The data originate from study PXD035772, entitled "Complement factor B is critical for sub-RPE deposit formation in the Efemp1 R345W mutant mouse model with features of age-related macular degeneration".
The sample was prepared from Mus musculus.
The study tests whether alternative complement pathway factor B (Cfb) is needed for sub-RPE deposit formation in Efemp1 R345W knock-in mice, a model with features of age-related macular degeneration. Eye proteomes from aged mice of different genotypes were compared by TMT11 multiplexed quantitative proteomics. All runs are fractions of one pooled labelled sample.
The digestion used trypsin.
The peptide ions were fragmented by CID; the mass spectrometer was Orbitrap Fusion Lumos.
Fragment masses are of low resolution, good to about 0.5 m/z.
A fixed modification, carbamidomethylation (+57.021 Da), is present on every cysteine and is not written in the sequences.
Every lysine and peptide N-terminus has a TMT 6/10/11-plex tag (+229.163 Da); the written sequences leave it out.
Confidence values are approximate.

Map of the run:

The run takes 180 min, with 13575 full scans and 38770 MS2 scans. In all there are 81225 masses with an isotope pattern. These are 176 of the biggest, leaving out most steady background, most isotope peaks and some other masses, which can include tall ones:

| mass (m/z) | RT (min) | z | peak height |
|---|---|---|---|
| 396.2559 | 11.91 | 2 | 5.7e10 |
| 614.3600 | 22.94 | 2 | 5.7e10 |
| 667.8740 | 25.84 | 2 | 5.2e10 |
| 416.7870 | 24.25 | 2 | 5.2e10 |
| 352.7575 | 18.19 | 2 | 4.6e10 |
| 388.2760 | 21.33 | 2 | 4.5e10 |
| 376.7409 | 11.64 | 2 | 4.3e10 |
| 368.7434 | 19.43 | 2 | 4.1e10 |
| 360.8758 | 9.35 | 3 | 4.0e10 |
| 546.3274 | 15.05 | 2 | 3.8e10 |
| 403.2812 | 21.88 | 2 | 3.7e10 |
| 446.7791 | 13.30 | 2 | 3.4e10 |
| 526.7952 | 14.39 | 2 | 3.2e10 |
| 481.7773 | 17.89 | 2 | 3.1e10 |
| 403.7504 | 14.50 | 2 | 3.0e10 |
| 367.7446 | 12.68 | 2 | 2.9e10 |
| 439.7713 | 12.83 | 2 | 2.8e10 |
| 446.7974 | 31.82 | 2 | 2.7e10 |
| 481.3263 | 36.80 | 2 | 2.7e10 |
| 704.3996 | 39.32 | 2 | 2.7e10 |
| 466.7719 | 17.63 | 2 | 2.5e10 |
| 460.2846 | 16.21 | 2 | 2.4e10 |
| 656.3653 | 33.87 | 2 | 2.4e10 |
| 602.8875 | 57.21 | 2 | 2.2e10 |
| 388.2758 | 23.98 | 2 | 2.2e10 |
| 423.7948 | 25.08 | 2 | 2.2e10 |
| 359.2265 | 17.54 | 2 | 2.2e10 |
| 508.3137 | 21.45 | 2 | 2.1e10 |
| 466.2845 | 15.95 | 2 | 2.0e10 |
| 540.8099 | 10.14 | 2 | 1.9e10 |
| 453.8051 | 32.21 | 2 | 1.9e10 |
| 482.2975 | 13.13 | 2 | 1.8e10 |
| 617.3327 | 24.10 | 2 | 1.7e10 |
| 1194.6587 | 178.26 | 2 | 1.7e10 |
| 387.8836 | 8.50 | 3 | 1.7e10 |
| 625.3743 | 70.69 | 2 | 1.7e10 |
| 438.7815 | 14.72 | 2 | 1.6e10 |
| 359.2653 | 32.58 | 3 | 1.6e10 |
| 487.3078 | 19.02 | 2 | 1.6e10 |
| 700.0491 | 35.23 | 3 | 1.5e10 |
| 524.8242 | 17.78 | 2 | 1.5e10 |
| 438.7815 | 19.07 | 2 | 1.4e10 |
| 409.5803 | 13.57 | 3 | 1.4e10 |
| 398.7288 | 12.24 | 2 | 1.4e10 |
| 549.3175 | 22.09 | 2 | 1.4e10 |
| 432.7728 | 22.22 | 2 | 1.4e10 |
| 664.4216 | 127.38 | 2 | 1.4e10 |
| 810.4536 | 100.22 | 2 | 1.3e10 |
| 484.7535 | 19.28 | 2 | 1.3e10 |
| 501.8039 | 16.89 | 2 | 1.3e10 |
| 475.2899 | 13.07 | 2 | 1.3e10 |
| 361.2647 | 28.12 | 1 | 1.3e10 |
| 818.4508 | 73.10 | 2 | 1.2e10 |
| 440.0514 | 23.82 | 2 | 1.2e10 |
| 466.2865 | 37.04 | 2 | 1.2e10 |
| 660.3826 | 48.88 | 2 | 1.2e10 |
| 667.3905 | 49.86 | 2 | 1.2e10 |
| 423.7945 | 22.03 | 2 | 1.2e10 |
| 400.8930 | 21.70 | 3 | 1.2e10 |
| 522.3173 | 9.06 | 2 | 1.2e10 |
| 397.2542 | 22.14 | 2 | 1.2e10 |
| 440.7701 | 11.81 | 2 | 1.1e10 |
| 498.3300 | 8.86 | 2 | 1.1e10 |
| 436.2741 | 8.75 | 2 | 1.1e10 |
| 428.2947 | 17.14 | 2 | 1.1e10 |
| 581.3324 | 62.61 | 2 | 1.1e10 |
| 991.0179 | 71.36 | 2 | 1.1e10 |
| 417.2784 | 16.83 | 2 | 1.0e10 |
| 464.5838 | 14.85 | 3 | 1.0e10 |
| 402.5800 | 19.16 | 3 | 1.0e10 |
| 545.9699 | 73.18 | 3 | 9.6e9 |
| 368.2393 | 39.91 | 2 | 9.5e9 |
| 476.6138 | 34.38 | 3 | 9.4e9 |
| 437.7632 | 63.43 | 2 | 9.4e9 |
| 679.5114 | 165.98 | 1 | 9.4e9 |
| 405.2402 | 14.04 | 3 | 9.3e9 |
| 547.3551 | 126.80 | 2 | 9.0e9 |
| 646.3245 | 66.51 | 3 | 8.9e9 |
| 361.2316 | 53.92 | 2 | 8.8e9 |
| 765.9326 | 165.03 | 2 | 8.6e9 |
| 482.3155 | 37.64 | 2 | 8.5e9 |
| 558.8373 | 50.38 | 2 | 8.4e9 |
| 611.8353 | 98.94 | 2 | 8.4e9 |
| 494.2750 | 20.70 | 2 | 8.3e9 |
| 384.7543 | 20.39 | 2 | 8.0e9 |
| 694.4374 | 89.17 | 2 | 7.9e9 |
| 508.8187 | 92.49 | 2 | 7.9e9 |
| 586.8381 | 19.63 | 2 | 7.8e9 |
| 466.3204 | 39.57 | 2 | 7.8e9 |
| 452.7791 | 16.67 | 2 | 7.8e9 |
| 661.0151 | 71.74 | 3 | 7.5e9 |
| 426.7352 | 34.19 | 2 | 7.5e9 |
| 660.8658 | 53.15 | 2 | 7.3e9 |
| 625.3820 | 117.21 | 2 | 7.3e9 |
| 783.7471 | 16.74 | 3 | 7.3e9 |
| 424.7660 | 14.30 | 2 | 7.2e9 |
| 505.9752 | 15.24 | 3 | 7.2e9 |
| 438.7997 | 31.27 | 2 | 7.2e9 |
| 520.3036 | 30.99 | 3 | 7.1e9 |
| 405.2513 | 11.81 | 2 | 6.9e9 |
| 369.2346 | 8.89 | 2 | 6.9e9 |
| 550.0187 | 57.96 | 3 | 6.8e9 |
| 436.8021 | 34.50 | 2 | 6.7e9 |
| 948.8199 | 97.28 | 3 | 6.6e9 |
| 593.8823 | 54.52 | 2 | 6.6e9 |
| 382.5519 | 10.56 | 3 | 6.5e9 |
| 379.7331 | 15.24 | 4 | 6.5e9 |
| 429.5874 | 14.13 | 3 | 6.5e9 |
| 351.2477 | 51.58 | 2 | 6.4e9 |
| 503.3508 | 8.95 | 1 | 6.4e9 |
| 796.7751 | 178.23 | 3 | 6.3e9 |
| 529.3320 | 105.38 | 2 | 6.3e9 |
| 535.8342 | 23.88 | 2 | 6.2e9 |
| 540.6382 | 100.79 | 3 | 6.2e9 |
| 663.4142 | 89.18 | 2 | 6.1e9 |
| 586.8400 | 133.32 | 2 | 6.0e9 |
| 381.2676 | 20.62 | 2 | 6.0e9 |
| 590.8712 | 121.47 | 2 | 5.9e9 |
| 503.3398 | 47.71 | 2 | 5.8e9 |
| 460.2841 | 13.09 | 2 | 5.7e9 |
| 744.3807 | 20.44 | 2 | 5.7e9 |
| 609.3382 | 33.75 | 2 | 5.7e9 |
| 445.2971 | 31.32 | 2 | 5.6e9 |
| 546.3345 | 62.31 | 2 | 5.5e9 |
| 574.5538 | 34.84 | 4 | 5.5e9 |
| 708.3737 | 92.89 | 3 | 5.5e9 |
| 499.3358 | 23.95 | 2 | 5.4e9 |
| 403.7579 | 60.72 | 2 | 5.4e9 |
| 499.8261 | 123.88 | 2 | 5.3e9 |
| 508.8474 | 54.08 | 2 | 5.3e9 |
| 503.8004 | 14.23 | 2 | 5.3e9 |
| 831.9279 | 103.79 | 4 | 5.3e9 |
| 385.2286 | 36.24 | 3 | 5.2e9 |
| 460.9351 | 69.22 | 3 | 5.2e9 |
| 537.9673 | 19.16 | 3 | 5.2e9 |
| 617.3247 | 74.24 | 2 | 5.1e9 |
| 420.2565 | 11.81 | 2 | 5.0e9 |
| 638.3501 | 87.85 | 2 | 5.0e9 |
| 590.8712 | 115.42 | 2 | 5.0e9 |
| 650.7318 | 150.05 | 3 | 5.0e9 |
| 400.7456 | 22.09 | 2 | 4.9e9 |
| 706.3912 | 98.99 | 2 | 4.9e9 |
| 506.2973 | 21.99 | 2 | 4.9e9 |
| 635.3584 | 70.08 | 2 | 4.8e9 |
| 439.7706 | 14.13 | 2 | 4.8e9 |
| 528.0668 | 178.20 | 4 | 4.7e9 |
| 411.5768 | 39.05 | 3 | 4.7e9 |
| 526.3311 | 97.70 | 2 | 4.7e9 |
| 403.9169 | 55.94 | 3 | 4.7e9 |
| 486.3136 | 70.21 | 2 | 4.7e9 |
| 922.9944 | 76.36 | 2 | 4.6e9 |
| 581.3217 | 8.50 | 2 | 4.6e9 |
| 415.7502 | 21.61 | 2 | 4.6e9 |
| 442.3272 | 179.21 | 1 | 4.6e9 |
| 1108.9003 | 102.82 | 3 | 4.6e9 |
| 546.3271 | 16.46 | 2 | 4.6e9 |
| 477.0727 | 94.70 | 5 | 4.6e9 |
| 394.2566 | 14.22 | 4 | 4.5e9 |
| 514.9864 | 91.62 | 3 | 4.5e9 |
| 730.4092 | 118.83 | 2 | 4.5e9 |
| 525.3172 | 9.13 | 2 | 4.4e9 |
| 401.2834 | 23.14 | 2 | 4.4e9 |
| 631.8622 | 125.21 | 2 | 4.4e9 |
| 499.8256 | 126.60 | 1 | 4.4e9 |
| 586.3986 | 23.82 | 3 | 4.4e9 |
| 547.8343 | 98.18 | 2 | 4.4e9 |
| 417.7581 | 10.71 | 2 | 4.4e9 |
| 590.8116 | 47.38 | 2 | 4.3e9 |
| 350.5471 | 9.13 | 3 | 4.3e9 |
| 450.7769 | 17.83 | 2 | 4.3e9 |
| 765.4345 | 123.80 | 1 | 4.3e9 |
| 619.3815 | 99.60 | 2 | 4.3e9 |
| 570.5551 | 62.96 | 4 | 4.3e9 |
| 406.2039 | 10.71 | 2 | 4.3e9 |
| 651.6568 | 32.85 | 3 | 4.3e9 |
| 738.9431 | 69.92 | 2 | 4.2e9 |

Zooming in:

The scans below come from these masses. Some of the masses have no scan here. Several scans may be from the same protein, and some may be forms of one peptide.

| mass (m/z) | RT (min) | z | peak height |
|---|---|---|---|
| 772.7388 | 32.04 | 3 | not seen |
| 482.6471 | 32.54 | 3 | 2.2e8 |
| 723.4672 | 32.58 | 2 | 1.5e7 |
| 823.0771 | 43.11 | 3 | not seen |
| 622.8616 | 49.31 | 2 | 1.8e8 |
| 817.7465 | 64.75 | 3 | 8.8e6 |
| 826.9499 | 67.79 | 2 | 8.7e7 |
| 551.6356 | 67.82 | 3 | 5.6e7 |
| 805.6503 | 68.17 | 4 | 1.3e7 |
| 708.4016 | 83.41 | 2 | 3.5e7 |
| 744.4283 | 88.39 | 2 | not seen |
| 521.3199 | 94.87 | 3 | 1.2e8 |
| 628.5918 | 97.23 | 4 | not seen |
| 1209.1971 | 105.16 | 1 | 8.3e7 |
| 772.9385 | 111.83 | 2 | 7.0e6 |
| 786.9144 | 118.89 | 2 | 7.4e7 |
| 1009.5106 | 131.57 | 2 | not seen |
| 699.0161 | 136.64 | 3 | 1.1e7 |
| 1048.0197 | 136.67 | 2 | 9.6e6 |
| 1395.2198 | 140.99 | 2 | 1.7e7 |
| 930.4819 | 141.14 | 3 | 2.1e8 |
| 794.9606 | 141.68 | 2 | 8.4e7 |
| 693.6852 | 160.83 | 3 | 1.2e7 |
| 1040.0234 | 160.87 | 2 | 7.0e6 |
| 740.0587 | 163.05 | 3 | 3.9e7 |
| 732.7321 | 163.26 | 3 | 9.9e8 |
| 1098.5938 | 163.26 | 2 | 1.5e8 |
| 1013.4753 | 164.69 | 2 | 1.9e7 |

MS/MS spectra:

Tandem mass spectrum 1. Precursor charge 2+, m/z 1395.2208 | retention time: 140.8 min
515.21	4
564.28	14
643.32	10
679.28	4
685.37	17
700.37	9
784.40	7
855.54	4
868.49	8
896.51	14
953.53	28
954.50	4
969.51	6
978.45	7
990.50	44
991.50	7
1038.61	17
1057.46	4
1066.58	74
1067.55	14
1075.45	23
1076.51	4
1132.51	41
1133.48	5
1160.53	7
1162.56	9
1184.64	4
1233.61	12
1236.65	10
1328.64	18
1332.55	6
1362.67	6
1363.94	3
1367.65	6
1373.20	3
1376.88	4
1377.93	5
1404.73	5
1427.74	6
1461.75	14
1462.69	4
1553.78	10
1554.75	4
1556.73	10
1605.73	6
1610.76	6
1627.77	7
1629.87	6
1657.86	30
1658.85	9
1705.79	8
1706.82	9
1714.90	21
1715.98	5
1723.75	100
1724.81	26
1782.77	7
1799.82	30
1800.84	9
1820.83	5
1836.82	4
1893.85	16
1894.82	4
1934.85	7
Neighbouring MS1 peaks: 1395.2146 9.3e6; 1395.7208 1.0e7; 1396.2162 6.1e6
Peak annotations: nothing assigned
Matches: none found

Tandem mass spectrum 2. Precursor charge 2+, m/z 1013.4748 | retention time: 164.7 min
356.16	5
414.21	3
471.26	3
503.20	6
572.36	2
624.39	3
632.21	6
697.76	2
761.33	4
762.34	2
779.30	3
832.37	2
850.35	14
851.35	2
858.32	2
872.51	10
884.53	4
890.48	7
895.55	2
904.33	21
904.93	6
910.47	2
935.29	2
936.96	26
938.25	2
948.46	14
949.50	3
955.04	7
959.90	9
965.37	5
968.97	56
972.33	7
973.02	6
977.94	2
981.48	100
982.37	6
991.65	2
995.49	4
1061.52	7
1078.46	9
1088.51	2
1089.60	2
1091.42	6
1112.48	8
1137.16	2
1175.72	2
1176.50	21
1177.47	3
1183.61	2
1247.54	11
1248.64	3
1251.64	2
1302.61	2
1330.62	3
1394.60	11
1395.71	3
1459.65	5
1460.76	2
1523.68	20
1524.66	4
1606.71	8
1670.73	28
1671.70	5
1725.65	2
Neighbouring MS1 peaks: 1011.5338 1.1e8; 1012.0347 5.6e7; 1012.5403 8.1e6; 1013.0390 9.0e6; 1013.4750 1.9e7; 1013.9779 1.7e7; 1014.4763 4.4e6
Peak annotations:
  356.16 y3
  503.20 y4
  632.21 y5
  779.30 y6
  850.35 y7
  965.37 y8
  1078.46 y9
  1725.65 y15
  471.26 b3
  572.36 b4
  948.46 b7
  1061.52 b8
  1176.50 b9
  1247.54 b10
  1394.60 b11
  1523.68 b12
  1670.73 b13
  904.33 b14++
  968.97 b15++
  761.33 y6-H2O
  832.37 y7-H2O
  959.90 b15-H2O++
  762.34 y6-H2O iso1
  851.35 y7 iso1
  949.50 b7 iso1
  1177.47 b9 iso1
  1248.64 b10 iso1
  1395.71 b11 iso1
  1524.66 b12 iso1
  1671.70 b13 iso1
Matches:
  AGLTM[Oxidation]NDIDAFEFHEA (99%)
From: Trifunctional enzyme subunit beta, mitochondrial (Hadhb, Q99JY0)

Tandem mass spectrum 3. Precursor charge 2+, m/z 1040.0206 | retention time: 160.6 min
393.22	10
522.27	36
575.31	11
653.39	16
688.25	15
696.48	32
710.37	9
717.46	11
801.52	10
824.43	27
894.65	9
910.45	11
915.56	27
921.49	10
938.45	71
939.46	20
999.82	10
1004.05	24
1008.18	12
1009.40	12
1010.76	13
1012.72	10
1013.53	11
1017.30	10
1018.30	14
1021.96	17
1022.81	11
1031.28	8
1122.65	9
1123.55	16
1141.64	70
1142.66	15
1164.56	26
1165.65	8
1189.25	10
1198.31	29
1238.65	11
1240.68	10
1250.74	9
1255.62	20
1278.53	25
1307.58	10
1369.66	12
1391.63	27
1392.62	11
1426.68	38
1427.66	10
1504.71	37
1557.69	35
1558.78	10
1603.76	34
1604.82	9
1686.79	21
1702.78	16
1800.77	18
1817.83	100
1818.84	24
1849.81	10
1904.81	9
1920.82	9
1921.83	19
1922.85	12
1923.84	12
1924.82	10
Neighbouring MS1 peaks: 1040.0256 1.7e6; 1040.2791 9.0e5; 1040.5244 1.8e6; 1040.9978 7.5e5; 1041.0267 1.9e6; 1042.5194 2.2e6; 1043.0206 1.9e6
Peak annotations:
  575.31 y5
  688.25 y6
  801.52 y7
  915.56 y8
  1141.64 y10
  1255.62 y11
  1369.66 y12
  1426.68 y13
  1557.69 y14
  1686.79 y15
  393.22 b1
  522.27 b2
  653.39 b3
  710.37 b4
  824.43 b5
  938.45 b6
  1164.56 b8
  1278.53 b9
  1391.63 b10
  1504.71 b11
  1603.76 b12
  1702.78 b13
  1817.83 b14
  1904.81 b15
  1123.55 y10-H2O
  1238.65 y11-NH3
  921.49 b6-NH3
  1800.77 b14-NH3
  910.45 a6
  1031.28 precursor-H2O++
  939.46 b6 iso1
  1142.66 y10 iso1
  1165.65 b8 iso1
  1392.62 b10 iso1
  1427.66 y13 iso1
  1558.78 y14 iso1
  1604.82 b12 iso1
  1818.84 b14 iso1
Matches:
  YEMGNNPENLLVVDSR (99%)
From: Desmoglein-1-alpha (Dsg1a, Q61495) (or a close relative)

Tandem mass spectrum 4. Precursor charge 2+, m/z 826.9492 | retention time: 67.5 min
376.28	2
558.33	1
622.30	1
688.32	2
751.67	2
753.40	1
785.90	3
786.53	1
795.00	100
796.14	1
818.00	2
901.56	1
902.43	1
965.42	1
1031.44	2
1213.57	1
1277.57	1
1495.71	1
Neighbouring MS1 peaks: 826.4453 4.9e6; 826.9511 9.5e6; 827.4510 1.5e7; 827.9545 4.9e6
Peak annotations:
  376.28 y1
  622.30 y3
  688.32 b5
  902.43 b7
  1031.44 b8
  1277.57 b10
  818.00 precursor-H2O++
Matches:
  SGGQETIEM[Oxidation]VK (90%)
From: Desmocollin-2 (Dsc2, P55292)

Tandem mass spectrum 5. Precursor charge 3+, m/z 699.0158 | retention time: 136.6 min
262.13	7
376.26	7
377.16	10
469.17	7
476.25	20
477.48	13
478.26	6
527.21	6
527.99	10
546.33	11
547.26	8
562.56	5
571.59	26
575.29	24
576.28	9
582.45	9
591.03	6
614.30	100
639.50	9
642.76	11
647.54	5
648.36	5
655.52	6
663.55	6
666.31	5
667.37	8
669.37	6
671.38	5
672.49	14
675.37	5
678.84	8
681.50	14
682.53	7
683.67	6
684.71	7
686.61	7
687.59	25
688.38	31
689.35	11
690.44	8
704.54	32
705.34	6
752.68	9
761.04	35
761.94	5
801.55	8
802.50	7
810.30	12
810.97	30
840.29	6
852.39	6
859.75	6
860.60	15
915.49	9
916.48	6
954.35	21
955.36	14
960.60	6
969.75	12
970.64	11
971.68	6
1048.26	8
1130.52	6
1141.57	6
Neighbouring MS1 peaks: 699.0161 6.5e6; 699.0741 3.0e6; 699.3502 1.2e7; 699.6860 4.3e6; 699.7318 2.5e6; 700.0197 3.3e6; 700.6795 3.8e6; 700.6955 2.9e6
Relative to scan 3, the neutral mass is about 16.00 Da heavier. Shared peaks include scan 3's y5, y6, y8 and y10. Moved by the same mass: that scan's b3 to 669.37, b5 to 840.29, b6 to 954.35.
Peak annotations:
  262.13 y2
  377.16 y3
  476.25 y4
  575.29 y5
  688.38 y6
  915.49 y8
  1141.57 y10
  571.59 y10++
  669.37 b3
  840.29 b5
  954.35 b6
  704.54 b10++
  761.04 b11++
  810.30 b12++
  671.38 y6-NH3
  801.55 y7 or b12-H2O++
  576.28 y5 iso1
  689.35 y6 iso1
  916.48 y8 iso1
  955.36 b6 iso1
Matches:
  YEM[Oxidation]GNNPENLLVVDSR (99%)
From: Desmoglein-1-alpha (Dsg1a, Q61495) (or a close relative)

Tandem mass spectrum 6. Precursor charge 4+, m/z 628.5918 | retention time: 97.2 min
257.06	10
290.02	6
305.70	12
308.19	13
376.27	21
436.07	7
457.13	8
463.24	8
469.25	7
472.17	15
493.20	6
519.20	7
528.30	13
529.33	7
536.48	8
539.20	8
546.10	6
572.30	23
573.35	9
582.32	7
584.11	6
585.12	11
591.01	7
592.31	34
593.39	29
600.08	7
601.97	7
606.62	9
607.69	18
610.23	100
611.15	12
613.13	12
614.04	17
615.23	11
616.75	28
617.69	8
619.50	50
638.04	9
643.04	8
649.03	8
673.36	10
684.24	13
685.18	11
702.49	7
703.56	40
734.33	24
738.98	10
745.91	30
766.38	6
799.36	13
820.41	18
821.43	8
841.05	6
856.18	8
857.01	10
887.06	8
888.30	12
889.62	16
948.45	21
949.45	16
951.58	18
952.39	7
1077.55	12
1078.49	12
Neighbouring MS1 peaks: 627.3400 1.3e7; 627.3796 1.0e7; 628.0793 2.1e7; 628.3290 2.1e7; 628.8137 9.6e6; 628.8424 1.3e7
Peak annotations:
  376.27 y1
  610.23 y3
  305.70 y3++
  703.56 y8++
  738.98 y9++
  493.20 y9+++
  841.05 y11++
  889.62 y12++
  734.33 b4
  888.30 b6
  887.06 b12++
  592.31 y3-H2O
  820.41 b11-H2O++
  951.58 y6 or b13++
  611.15 y3 iso1
Matches:
  CICAPGFAPKPDEPHK (99%)
From: Thrombomodulin (Thbd, P15306)

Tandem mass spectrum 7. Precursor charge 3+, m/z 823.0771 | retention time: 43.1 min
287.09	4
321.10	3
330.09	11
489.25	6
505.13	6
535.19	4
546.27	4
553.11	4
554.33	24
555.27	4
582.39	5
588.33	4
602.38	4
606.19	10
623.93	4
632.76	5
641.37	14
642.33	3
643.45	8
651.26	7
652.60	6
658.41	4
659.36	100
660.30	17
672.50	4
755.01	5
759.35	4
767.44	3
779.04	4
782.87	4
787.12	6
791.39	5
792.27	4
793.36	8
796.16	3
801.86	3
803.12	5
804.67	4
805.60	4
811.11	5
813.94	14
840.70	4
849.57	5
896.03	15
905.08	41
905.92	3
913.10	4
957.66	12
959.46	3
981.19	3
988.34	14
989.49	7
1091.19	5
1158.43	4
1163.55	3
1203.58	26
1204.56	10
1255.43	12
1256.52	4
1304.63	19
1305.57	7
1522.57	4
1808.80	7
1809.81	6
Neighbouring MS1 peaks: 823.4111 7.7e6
Peak annotations:
  489.25 y2
  546.27 y3
  659.36 y4
  330.09 y4++
  959.46 y7
  1163.55 y9
  582.39 y9++
  632.76 y10++
  767.44 y13++
  957.66 y17++
  1091.19 y20++
  287.09 b1
  554.33 b4
  651.26 b5
  1203.58 b11
  602.38 b11++
  1304.63 b12
  755.01 b14++
  1808.80 b17
  905.08 b17++
  641.37 y4-H2O
  672.50 b13-H2O++
  896.03 b17-H2O++
  793.36 a7
  555.27 b4 iso1
  660.30 y4 iso1
  1204.56 b11 iso1
  1305.57 b12 iso1
  1809.81 b17 iso1
Matches:
  GPP[Oxidation]GPP[Oxidation]GP[Oxidation]P[Oxidation]GVTGM[Oxidation]DGQP[Oxidation]GP[Oxidation]K (60%)
  GPP[Oxidation]GP[Oxidation]P[Oxidation]GPP[Oxidation]GVTGM[Oxidation]DGQP[Oxidation]GP[Oxidation]K (5%)
From: Collagen alpha-1(V) chain (Col5a1, O88207), if the peptide is right

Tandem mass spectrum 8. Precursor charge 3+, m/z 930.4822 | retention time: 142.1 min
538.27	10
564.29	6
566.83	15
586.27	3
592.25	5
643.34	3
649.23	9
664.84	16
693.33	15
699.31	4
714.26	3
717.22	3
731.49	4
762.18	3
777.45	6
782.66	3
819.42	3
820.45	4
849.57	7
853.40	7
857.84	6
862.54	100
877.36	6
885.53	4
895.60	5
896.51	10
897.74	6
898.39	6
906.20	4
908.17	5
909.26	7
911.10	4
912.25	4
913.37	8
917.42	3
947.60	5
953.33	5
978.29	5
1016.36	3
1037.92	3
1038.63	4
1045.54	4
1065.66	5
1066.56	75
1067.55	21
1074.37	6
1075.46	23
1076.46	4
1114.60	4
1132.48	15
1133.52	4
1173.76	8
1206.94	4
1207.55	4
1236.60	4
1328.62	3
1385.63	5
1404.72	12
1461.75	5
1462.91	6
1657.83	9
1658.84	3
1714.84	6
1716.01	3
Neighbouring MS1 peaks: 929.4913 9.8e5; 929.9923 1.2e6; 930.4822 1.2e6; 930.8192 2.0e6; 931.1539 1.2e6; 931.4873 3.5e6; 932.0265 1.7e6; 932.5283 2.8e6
Peak annotations:
  1075.46 y8
  538.27 y8++
  1132.48 y9
  566.83 y9++
  1328.62 y11
  664.84 y11++
  1385.63 y12
  693.33 y12++
  777.45 y14++
  862.54 y16++
  947.60 y18++
  1045.54 y20++
  643.34 b4
  896.51 b7
  1066.56 b9
  1236.60 b11
  1404.72 b13
  1461.75 b14
  731.49 b14++
  1657.83 b16
  1714.84 b17
  1207.55 b24++
  820.45 b16-H2O++
  1067.55 b9 iso1
  1076.46 y8 iso1
  1133.52 y9 iso1
  1462.91 b14 iso1
  1658.84 b16 iso1
  1716.01 b17 iso1
Matches:
  DGLQGPVGLP[Oxidation]GPAGPVGP[Oxidation]P[Oxidation]GEDGDK (40%)
From: Collagen alpha-1(V) chain (Col5a1, O88207), if the peptide is right

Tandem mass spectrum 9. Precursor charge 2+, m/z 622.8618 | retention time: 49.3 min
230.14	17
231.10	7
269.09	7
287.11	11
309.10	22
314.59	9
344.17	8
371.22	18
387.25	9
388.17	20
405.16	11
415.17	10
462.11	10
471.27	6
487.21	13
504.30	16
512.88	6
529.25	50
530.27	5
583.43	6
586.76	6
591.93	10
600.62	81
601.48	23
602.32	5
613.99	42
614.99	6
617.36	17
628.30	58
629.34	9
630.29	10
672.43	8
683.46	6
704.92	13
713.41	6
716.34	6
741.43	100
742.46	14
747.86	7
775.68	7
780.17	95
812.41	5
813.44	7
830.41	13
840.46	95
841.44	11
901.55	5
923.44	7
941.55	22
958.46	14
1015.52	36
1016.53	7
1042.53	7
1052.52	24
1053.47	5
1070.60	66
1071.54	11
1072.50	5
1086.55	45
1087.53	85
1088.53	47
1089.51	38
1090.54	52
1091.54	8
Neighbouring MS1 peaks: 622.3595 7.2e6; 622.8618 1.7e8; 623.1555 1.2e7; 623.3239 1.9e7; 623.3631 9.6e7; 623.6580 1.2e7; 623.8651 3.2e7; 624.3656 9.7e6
Peak annotations:
  405.16 y3
  504.30 y4
  617.36 y5
  309.10 y5++
  716.34 y6
  830.41 y7
  901.55 y8
  958.46 y9
  344.17 b2
  415.17 b3
  529.25 b4
  628.30 b5
  741.43 b6
  840.46 b7
  941.55 b8
  1070.60 b9
  388.17 y3-NH3
  487.21 y4-NH3
  812.41 y7-H2O
  813.44 y7-NH3
  923.44 b8-H2O
  1052.52 b9-H2O
  387.25 a3
  713.41 a6
  1042.53 a9
  287.11 b1 or y2-NH3
  613.99 precursor-H2O++
  530.27 b4 iso1
  629.34 b5 iso1
  742.46 b6 iso1
  841.44 b7 iso1
  1071.54 b9 iso1
Matches:
  GGANVIVTER (99%)
From: Desmoglein-1-alpha (Dsg1a, Q61495)

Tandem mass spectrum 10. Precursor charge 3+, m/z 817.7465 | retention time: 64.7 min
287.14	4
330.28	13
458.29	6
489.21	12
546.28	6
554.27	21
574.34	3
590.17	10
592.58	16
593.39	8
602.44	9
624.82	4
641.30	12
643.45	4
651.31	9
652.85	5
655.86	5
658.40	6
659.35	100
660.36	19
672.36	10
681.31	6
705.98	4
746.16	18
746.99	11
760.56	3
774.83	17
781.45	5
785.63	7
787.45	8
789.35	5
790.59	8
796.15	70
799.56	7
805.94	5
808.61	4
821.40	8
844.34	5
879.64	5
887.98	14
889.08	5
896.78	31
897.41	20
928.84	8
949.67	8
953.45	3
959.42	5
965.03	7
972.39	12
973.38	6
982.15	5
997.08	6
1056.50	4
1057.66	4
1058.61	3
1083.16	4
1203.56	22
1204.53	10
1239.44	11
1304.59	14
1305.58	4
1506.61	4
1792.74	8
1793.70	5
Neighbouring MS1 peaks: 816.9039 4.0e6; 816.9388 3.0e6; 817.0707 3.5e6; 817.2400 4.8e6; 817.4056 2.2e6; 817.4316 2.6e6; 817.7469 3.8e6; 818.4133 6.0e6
Peak annotations:
  489.21 y2
  546.28 y3
  659.35 y4
  330.28 y4++
  787.45 y5
  959.42 y7
  574.34 y9++
  624.82 y10++
  949.67 y17++
  1083.16 y20++
  287.14 b1
  554.27 b4
  651.31 b5
  821.40 b7
  1203.56 b11
  602.44 b11++
  1304.59 b12
  652.85 b12++
  681.31 b13++
  1792.74 b17
  896.78 b17++
  953.45 b18++
  982.15 b19++
  641.30 y4-H2O
  672.36 b13-H2O++
  887.98 b17-H2O++
  660.36 y4 iso1
  1204.53 b11 iso1
  1305.58 b12 iso1
  1793.70 b17 iso1
Matches:
  GPP[Oxidation]GPP[Oxidation]GP[Oxidation]P[Oxidation]GVTGMDGQP[Oxidation]GP[Oxidation]K (65%)
From: Collagen alpha-1(V) chain (Col5a1, O88207), if the peptide is right

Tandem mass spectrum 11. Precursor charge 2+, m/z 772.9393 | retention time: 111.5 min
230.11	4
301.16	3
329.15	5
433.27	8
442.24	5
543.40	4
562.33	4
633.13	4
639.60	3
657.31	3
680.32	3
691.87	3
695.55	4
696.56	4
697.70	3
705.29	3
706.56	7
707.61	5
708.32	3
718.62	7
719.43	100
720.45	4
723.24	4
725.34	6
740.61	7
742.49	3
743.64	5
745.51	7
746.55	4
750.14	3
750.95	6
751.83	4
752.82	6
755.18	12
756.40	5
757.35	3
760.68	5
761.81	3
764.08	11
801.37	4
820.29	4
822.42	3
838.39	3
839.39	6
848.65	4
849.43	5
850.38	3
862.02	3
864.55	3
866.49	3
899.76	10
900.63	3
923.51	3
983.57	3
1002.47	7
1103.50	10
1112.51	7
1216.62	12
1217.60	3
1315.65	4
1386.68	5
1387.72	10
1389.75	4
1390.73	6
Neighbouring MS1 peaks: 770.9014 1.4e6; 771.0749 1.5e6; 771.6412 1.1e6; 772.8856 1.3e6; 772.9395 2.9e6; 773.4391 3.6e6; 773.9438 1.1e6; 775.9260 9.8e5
Peak annotations:
  433.27 y2
  562.33 y3
  725.34 y4
  839.39 y5
  1002.47 y6
  1103.50 y7
  1216.62 y8
  329.15 b1
  442.24 b2
  543.40 b3
  983.57 b6
  1112.51 b7
  708.32 y4-NH3
  822.42 y5-NH3
  301.16 a1
  764.08 precursor-H2O++
  1217.60 y8 iso1
Matches:
  VLTYNYEGK (99%)
From: Desmocollin-2 (Dsc2, P55292)

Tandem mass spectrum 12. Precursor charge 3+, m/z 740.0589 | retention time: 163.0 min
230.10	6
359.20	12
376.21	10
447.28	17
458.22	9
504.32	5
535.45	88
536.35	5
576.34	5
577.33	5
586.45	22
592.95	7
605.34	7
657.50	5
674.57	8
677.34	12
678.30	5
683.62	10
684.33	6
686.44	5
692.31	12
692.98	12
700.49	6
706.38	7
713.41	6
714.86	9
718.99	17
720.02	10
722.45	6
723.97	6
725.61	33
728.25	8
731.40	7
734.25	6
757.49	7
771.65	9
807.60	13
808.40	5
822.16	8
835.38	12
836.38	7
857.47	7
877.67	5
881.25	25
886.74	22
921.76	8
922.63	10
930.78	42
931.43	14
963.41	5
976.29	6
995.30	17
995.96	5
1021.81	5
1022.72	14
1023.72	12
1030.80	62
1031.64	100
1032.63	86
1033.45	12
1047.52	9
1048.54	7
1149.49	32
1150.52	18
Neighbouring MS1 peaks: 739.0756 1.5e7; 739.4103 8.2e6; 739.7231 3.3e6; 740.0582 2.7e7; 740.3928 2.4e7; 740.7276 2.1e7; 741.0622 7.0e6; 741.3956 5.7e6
Peak annotations:
  376.21 y1
  447.28 y2
  576.34 y3
  677.34 y4
  1047.52 y8
  592.95 y9++
  692.31 y11++
  807.60 y13++
  881.25 y14++
  930.78 y15++
  359.20 b1
  458.22 b2
  605.34 b3
  706.38 b4
  835.38 b5
  963.41 b6
  586.45 b8++
  686.44 b10++
  714.86 b11++
  771.65 b12++
  822.16 b13++
  886.74 b14++
  734.25 precursor-H2O+++
  678.30 y4 iso1
  836.38 b5 iso1
  1048.54 y8 iso1
Matches:
  EVFTEQADLSGITEAK, carrying a sodium ion in place of a proton (+21.982 Da) at an undetermined site (90%)
From: a variant or close relative of Serine protease inhibitor A3N (Serpina3n, Q91WP6)

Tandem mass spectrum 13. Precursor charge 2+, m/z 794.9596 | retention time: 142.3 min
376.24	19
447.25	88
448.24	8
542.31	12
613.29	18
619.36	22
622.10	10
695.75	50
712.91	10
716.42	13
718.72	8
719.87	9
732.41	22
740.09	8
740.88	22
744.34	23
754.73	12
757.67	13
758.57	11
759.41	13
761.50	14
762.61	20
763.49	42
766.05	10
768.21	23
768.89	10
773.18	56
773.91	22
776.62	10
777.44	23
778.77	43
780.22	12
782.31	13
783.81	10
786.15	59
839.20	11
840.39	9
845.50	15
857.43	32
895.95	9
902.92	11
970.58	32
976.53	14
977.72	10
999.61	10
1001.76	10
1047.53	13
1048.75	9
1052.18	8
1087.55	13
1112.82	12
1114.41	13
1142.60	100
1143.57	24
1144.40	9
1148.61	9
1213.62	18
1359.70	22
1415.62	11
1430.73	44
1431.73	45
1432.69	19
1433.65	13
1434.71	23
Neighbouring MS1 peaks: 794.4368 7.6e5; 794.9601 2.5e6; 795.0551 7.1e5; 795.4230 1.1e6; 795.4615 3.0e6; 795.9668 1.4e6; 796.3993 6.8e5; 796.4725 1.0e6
Peak annotations:
  376.24 y1
  447.25 y2
  619.36 y4
  732.41 y5
  845.50 y6
  976.53 y7
  1047.53 y8
  1148.61 y9
  542.31 b3
  613.29 b4
  744.34 b5
  857.43 b6
  970.58 b7
  1142.60 b9
  1213.62 b10
  786.15 precursor-H2O++
  448.24 y2 iso1
  977.72 y7 iso1
  1143.57 b9 iso1
Matches:
  PNTAMLLGDAK (99%)
From: NAD(P) transhydrogenase, mitochondrial (Nnt, Q61941)

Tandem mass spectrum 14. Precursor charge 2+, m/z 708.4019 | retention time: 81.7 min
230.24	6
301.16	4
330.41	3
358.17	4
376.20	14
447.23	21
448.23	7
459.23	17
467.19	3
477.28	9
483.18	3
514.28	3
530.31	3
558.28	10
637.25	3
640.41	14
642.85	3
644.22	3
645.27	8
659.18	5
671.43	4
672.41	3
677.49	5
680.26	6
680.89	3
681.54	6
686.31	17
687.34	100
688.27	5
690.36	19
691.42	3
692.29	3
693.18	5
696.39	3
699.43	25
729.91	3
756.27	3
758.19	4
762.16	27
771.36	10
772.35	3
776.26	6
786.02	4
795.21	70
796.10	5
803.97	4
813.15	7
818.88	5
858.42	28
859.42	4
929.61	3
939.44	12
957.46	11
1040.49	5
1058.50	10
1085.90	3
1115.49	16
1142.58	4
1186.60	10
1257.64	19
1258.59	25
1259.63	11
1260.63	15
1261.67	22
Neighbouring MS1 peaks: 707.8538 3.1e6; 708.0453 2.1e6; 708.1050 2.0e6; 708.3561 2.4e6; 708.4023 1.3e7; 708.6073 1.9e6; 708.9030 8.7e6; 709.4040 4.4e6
Peak annotations:
  376.20 y1
  477.28 y2
  640.41 y3
  771.36 y4
  858.42 y5
  957.46 y6
  1058.50 y7
  1115.49 y8
  301.16 b1
  459.23 b3
  558.28 b4
  645.27 b5
  776.26 b6
  939.44 b7
  699.43 precursor-H2O++
  772.35 y4 iso1
  859.42 y5 iso1
Matches:
  AGTVSMYTK (99%)
From: NAD(P) transhydrogenase, mitochondrial (Nnt, Q61941)

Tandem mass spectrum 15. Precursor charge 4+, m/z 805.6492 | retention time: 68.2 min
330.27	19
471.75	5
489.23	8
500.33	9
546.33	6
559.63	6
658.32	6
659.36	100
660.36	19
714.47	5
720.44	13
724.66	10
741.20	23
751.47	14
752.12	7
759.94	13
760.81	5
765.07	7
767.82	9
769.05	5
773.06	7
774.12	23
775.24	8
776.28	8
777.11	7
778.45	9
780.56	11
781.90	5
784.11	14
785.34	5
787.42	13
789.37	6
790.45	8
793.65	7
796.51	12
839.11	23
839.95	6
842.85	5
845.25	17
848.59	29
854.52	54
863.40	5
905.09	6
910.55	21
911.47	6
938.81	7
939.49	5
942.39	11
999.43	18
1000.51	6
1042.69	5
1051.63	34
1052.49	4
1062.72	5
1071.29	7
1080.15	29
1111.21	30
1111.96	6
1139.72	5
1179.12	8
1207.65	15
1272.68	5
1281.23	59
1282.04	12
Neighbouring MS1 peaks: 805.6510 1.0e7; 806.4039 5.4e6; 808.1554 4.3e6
Peak annotations:
  489.23 y2
  546.33 y3
  659.36 y4
  330.27 y4++
  863.40 y6
  1062.72 y19++
  1111.21 y20++
  741.20 y20+++
  1139.72 y21++
  774.12 b7
  942.39 b9
  999.43 b10
  776.28 b15++
  910.55 b18++
  938.81 b19++
  1051.63 b21++
  1080.15 b22++
  1179.12 b24++
  1207.65 b25++
  1281.23 b26++
  789.37 y5-NH3
  767.82 b15-NH3++ or b15-H2O++
  660.36 y4 iso1
  775.24 b7 iso1
  1000.51 b10 iso1
Matches:
  GNSGGDGPAGPP[Oxidation]GERGPNGPQGPTGFP[Oxidation]GP[Oxidation]K (55%)
From: Collagen alpha-1(V) chain (Col5a1, O88207), if the peptide is right

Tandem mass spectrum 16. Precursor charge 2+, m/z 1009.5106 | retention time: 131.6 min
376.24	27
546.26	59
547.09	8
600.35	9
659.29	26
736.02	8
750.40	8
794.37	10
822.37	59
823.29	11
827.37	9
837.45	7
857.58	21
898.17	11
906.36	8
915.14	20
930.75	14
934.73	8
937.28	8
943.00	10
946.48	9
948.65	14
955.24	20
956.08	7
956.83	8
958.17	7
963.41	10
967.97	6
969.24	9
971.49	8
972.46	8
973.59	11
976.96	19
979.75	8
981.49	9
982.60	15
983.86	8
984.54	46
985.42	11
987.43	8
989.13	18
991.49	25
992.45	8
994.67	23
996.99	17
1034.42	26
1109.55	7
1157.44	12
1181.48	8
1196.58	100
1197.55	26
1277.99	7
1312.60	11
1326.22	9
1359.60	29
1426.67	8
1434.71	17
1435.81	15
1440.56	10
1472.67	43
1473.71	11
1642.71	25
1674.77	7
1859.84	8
Peak annotations:
  376.24 y1
  750.40 y5
  837.45 y6
  984.54 y7
  1196.58 y9
  1359.60 y10
  1472.67 y11
  1674.77 y13
  546.26 b3
  659.29 b4
  822.37 b5
  1034.42 b7
  1181.48 b8
  1440.56 b11
  1642.71 b13
  794.37 a5 or y12++
  547.09 b3 iso1
  823.29 b5 iso1
  985.42 y7 iso1
  1197.55 y9 iso1
  1473.71 y11 iso1
Matches:
  NSDLYPDFSTASDK (99%)
From: Carbonic anhydrase 12 (Ca12, Q8CI85)

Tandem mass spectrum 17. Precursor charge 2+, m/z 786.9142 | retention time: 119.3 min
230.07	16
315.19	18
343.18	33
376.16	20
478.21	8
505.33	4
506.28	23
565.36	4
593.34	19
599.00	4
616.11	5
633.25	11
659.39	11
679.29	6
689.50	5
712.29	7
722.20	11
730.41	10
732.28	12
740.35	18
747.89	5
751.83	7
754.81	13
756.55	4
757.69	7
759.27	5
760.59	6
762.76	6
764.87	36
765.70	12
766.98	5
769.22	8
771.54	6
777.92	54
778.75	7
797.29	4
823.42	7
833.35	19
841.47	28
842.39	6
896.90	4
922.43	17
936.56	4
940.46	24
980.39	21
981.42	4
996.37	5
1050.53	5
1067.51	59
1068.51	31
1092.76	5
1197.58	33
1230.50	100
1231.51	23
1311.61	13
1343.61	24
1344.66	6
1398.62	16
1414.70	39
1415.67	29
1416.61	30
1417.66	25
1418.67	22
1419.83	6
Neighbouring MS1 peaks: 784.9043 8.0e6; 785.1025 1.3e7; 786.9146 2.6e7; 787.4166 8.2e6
Peak annotations:
  376.16 y3
  505.33 y4
  633.25 y5
  732.28 y6
  833.35 y7
  980.39 y8
  1067.51 y9
  1230.50 y10
  343.18 b1
  506.28 b2
  593.34 b3
  740.35 b4
  841.47 b5
  940.46 b6
  1197.58 b8
  1311.61 b9
  1398.62 b10
  823.42 b5-H2O
  922.43 b6-H2O
  1050.53 b7-H2O
  315.19 a1
  478.21 a2
  565.36 a3
  712.29 a4
  777.92 precursor-H2O++
  842.39 b5 iso1
  981.42 y8 iso1
  1231.51 y10 iso1
Matches:
  LYSFTVQENSR (99%)
From: Desmocollin-2 (Dsc2, P55292)

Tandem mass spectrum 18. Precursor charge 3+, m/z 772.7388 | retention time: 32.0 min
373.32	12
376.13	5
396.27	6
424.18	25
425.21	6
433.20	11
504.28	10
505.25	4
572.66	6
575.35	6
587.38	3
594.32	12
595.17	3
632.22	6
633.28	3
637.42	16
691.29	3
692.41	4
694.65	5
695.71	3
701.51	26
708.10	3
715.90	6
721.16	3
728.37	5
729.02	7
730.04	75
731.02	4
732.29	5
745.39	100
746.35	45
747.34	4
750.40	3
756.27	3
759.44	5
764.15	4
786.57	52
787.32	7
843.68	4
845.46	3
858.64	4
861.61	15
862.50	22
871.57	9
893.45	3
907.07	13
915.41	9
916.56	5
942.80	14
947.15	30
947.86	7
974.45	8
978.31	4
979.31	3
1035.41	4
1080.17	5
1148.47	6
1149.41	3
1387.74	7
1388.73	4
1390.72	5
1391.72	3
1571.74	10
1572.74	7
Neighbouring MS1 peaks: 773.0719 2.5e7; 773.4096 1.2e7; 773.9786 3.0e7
Peak annotations:
  376.13 y1
  433.20 y2
  504.28 y3
  575.35 y4
  632.22 y5
  745.39 y6
  373.32 y6++
  915.41 y8
  947.15 y18++
  424.18 b2
  594.32 b4
  691.29 b5
  974.45 b8
  572.66 b10++
  637.42 b11++
  701.51 b12++
  730.04 b13++
  1571.74 b14
  786.57 b14++
  871.57 b16++
  907.07 b17++
  942.80 b18++
  396.27 a2
  425.21 b2 iso1
  505.25 y3 iso1
  595.17 b4 iso1
  633.28 y5 iso1
  746.35 y6 iso1
  916.56 y8 iso1
  1572.74 b14 iso1
Matches:
  GHP[Oxidation]GPP[Oxidation]GP[Oxidation]P[Oxidation]GEQGLP[Oxidation]GAAGK (70%)
From: Collagen alpha-1(V) chain (Col5a1, O88207) (or a close relative), if the peptide is right

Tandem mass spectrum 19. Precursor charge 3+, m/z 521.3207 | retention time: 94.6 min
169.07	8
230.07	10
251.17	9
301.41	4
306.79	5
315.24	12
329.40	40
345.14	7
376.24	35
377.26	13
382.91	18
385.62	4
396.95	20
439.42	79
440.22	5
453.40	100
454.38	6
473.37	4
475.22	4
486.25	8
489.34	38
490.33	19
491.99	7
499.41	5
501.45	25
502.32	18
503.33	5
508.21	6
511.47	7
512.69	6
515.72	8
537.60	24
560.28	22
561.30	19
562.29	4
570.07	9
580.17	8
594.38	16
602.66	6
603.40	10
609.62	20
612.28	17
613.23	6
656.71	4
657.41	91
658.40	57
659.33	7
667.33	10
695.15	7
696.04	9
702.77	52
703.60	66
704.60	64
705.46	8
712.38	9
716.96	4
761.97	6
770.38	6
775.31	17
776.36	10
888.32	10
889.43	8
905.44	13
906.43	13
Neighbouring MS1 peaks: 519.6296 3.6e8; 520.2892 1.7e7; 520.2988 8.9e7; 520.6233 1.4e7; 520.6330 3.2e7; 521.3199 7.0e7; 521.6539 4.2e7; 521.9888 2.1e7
Peak annotations:
  376.24 y1
  489.34 y2
  560.28 y3
  657.41 y4
  329.40 y4++
  770.38 y5
  609.62 y8++
  345.14 b1
  251.17 b2++
  315.24 b3++
  396.95 b4++
  905.44 b5
  453.40 b5++
  537.60 b7++
  612.28 b3-NH3
  775.31 b4-NH3
  613.23 b3-NH3 iso1
  776.36 b4-NH3 iso1
Matches:
  DRQYLPALK (99%)
From: Fibrinogen alpha chain (Fga, E9PV24)

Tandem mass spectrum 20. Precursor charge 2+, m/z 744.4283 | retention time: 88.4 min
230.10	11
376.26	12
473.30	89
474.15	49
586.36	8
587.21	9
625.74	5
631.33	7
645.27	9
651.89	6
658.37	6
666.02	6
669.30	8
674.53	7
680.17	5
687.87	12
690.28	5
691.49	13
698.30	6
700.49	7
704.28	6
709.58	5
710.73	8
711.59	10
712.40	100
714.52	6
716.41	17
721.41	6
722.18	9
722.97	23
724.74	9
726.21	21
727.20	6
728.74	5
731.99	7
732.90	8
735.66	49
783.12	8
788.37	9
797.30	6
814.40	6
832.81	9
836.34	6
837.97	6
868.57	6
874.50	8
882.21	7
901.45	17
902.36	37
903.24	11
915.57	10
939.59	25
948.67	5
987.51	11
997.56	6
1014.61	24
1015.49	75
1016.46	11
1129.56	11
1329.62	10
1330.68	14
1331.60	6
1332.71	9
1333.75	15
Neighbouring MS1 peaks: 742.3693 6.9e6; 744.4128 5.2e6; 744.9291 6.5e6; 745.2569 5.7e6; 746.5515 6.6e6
Peak annotations:
  376.26 y1
  473.30 y2
  586.36 y3
  700.49 y4
  814.40 y5
  901.45 y6
  1014.61 y7
  1129.56 y8
  587.21 b3
  788.37 b5
  902.36 b6
  1015.49 b7
  987.51 a7
  735.66 precursor-H2O++
  903.24 b6 iso1
  1016.46 b7 iso1
Matches:
  EDISNNIPK (99%)
From: MKI67 FHA domain-interacting nucleolar phosphoprotein (Nifk, Q91VE6)

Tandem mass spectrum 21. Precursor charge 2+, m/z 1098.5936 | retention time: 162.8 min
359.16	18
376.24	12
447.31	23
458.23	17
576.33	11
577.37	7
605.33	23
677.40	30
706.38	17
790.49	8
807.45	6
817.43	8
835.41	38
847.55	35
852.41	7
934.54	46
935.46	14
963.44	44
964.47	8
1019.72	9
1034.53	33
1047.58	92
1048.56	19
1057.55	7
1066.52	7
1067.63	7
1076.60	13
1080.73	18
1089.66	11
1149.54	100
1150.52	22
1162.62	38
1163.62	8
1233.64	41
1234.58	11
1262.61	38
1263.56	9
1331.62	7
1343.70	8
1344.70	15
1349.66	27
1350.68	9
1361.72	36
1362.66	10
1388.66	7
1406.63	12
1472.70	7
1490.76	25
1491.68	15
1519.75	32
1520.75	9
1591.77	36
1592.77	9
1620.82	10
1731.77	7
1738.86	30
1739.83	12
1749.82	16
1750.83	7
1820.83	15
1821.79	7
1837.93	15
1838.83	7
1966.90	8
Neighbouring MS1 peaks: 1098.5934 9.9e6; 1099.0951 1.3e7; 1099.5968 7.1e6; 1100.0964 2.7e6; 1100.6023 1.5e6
Against scan 12, this peptide measures about 21.98 Da lighter. The peaks in common include scan 12's b4, b5, b6, y1, y2, y3, y4 and y8.
Peak annotations:
  376.24 y1
  447.31 y2
  576.33 y3
  677.40 y4
  790.49 y5
  847.55 y6
  934.54 y7
  1047.58 y8
  1162.62 y9
  1233.64 y10
  1361.72 y11
  1490.76 y12
  1591.77 y13
  1738.86 y14
  1837.93 y15
  359.16 b1
  458.23 b2
  605.33 b3
  706.38 b4
  835.41 b5
  963.44 b6
  1034.53 b7
  1149.54 b8
  1262.61 b9
  1349.66 b10
  1406.63 b11
  1519.75 b12
  1620.82 b13
  1749.82 b14
  1820.83 b15
  1343.70 y11-H2O
  1344.70 y11-NH3
  1472.70 y12-H2O
  817.43 b5-H2O
  1331.62 b10-H2O
  1388.66 b11-H2O
  1731.77 b14-H2O
  807.45 a5
  1089.66 precursor-H2O++
  964.47 b6 iso1
  1048.56 y8 iso1
  1150.52 b8 iso1
  1163.62 y9 iso1
  1234.58 y10 iso1
  1263.56 b9 iso1
  1350.68 b10 iso1
  1362.66 y11 iso1
  1491.68 y12 iso1
  1520.75 b12 iso1
  1592.77 y13 iso1
  1739.83 y14 iso1
  1750.83 b14 iso1
  1821.79 b15 iso1
  1838.83 y15 iso1
Matches:
  EVFTEQADLSGITEAK (99%)
From: a variant or close relative of Serine protease inhibitor A3N (Serpina3n, Q91WP6)

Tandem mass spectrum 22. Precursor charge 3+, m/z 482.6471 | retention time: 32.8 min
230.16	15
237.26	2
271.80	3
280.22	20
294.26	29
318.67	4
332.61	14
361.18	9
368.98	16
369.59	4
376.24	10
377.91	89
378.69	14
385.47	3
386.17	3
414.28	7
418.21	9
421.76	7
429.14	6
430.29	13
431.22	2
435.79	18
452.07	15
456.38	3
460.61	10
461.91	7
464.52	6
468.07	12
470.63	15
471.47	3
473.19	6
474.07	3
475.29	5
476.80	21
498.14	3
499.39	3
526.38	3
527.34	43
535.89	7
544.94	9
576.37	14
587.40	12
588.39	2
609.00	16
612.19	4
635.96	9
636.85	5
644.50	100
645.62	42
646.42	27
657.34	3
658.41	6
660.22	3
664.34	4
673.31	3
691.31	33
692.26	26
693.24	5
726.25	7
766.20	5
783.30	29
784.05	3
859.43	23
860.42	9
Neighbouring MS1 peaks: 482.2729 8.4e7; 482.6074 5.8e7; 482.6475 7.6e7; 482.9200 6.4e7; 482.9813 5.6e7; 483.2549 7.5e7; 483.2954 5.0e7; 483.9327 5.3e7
Peak annotations:
  376.24 y1
  475.29 y2
  576.37 y3
  859.43 y6
  430.29 y6++
  587.40 b1
  294.26 b1++
  435.79 b4++
  535.89 b6++
  476.80 precursor-H2O+++
  588.39 b1 iso1
  860.42 y6 iso1
Matches:
  KPGETVK (85%)
From: Anti-CEA 79 single chain Fv (Q921A6)

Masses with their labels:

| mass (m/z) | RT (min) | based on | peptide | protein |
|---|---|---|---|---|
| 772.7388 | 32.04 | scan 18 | GHP[Oxidation]GPP[Oxidation]GP[Oxidation]P[Oxidation]GEQGLP[Oxidation]GAAGK (uncertain) | Col5a1 (or a close relative), if the peptide is right |
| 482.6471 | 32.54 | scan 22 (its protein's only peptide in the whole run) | KPGETVK | Anti-CEA 79 single chain Fv (Q921A6) (rests on one peptide) |
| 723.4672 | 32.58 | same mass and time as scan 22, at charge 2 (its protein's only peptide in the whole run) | KPGETVK | Anti-CEA 79 single chain Fv (Q921A6) (rests on one peptide) |
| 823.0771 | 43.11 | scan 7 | GPP[Oxidation]GPP[Oxidation]GP[Oxidation]P[Oxidation]GVTGM[Oxidation]DGQP[Oxidation]GP[Oxidation]K (uncertain) | Col5a1, if the peptide is right |
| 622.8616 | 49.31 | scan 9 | GGANVIVTER | Dsg1a |
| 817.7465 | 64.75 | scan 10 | GPP[Oxidation]GPP[Oxidation]GP[Oxidation]P[Oxidation]GVTGMDGQP[Oxidation]GP[Oxidation]K (uncertain) | Col5a1, if the peptide is right |
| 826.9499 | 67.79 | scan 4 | SGGQETIEM[Oxidation]VK | Dsc2 |
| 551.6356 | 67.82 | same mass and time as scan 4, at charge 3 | SGGQETIEM[Oxidation]VK | Dsc2 |
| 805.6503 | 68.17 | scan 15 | GNSGGDGPAGPP[Oxidation]GERGPNGPQGPTGFP[Oxidation]GP[Oxidation]K (uncertain) | Col5a1, if the peptide is right |
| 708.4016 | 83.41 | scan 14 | AGTVSMYTK | Nnt |
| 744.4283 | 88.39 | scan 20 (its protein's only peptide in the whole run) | EDISNNIPK | Nifk (rests on one peptide) |
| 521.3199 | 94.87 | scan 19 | DRQYLPALK | Fga |
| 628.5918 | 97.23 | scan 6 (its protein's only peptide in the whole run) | CICAPGFAPKPDEPHK | Thbd (rests on one peptide) |
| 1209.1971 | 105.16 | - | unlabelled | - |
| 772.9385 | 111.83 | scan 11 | VLTYNYEGK | Dsc2 |
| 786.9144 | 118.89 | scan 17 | LYSFTVQENSR | Dsc2 |
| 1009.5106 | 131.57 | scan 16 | NSDLYPDFSTASDK | Ca12 |
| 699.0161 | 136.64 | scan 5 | YEM[Oxidation]GNNPENLLVVDSR | Dsg1a (or a close relative) |
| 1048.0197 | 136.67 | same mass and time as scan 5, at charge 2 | YEM[Oxidation]GNNPENLLVVDSR | Dsg1a (or a close relative) |
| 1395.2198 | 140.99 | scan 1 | unlabelled | - |
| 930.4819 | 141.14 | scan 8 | DGLQGPVGLP[Oxidation]GPAGPVGP[Oxidation]P[Oxidation]GEDGDK (only a guess) | Col5a1, if the peptide is right |
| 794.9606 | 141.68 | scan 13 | PNTAMLLGDAK | Nnt |
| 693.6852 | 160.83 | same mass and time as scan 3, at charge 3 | YEMGNNPENLLVVDSR | Dsg1a (or a close relative) |
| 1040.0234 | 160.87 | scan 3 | YEMGNNPENLLVVDSR | Dsg1a (or a close relative) |
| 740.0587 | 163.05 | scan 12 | EVFTEQADLSGITEAK plus a sodium ion in place of a proton (+21.982 Da), site not determined | a variant or close relative of Serpina3n |
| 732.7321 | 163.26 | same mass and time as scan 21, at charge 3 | EVFTEQADLSGITEAK | a variant or close relative of Serpina3n |
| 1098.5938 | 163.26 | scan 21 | EVFTEQADLSGITEAK | a variant or close relative of Serpina3n |
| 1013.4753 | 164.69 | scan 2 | AGLTM[Oxidation]NDIDAFEFHEA | Hadhb |

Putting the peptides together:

- Scans 3, 5 and 9: 2 peptides of Desmoglein-1-alpha (Dsg1a, Q61495). These scans cover residues 423-438 and 907-916 of its 1057 residues. 1 of the peptides could also come from a close relative.
- Scans 4, 11 and 17: 3 peptides of Desmocollin-2 (Dsc2, P55292). These scans cover residues 247-257, 778-788 and 855-863 of its 902 residues.
- Scans 13 and 14: 2 peptides of NAD(P) transhydrogenase, mitochondrial (Nnt, Q61941). These scans cover residues 463-471 and 1060-1070 of its 1086 residues.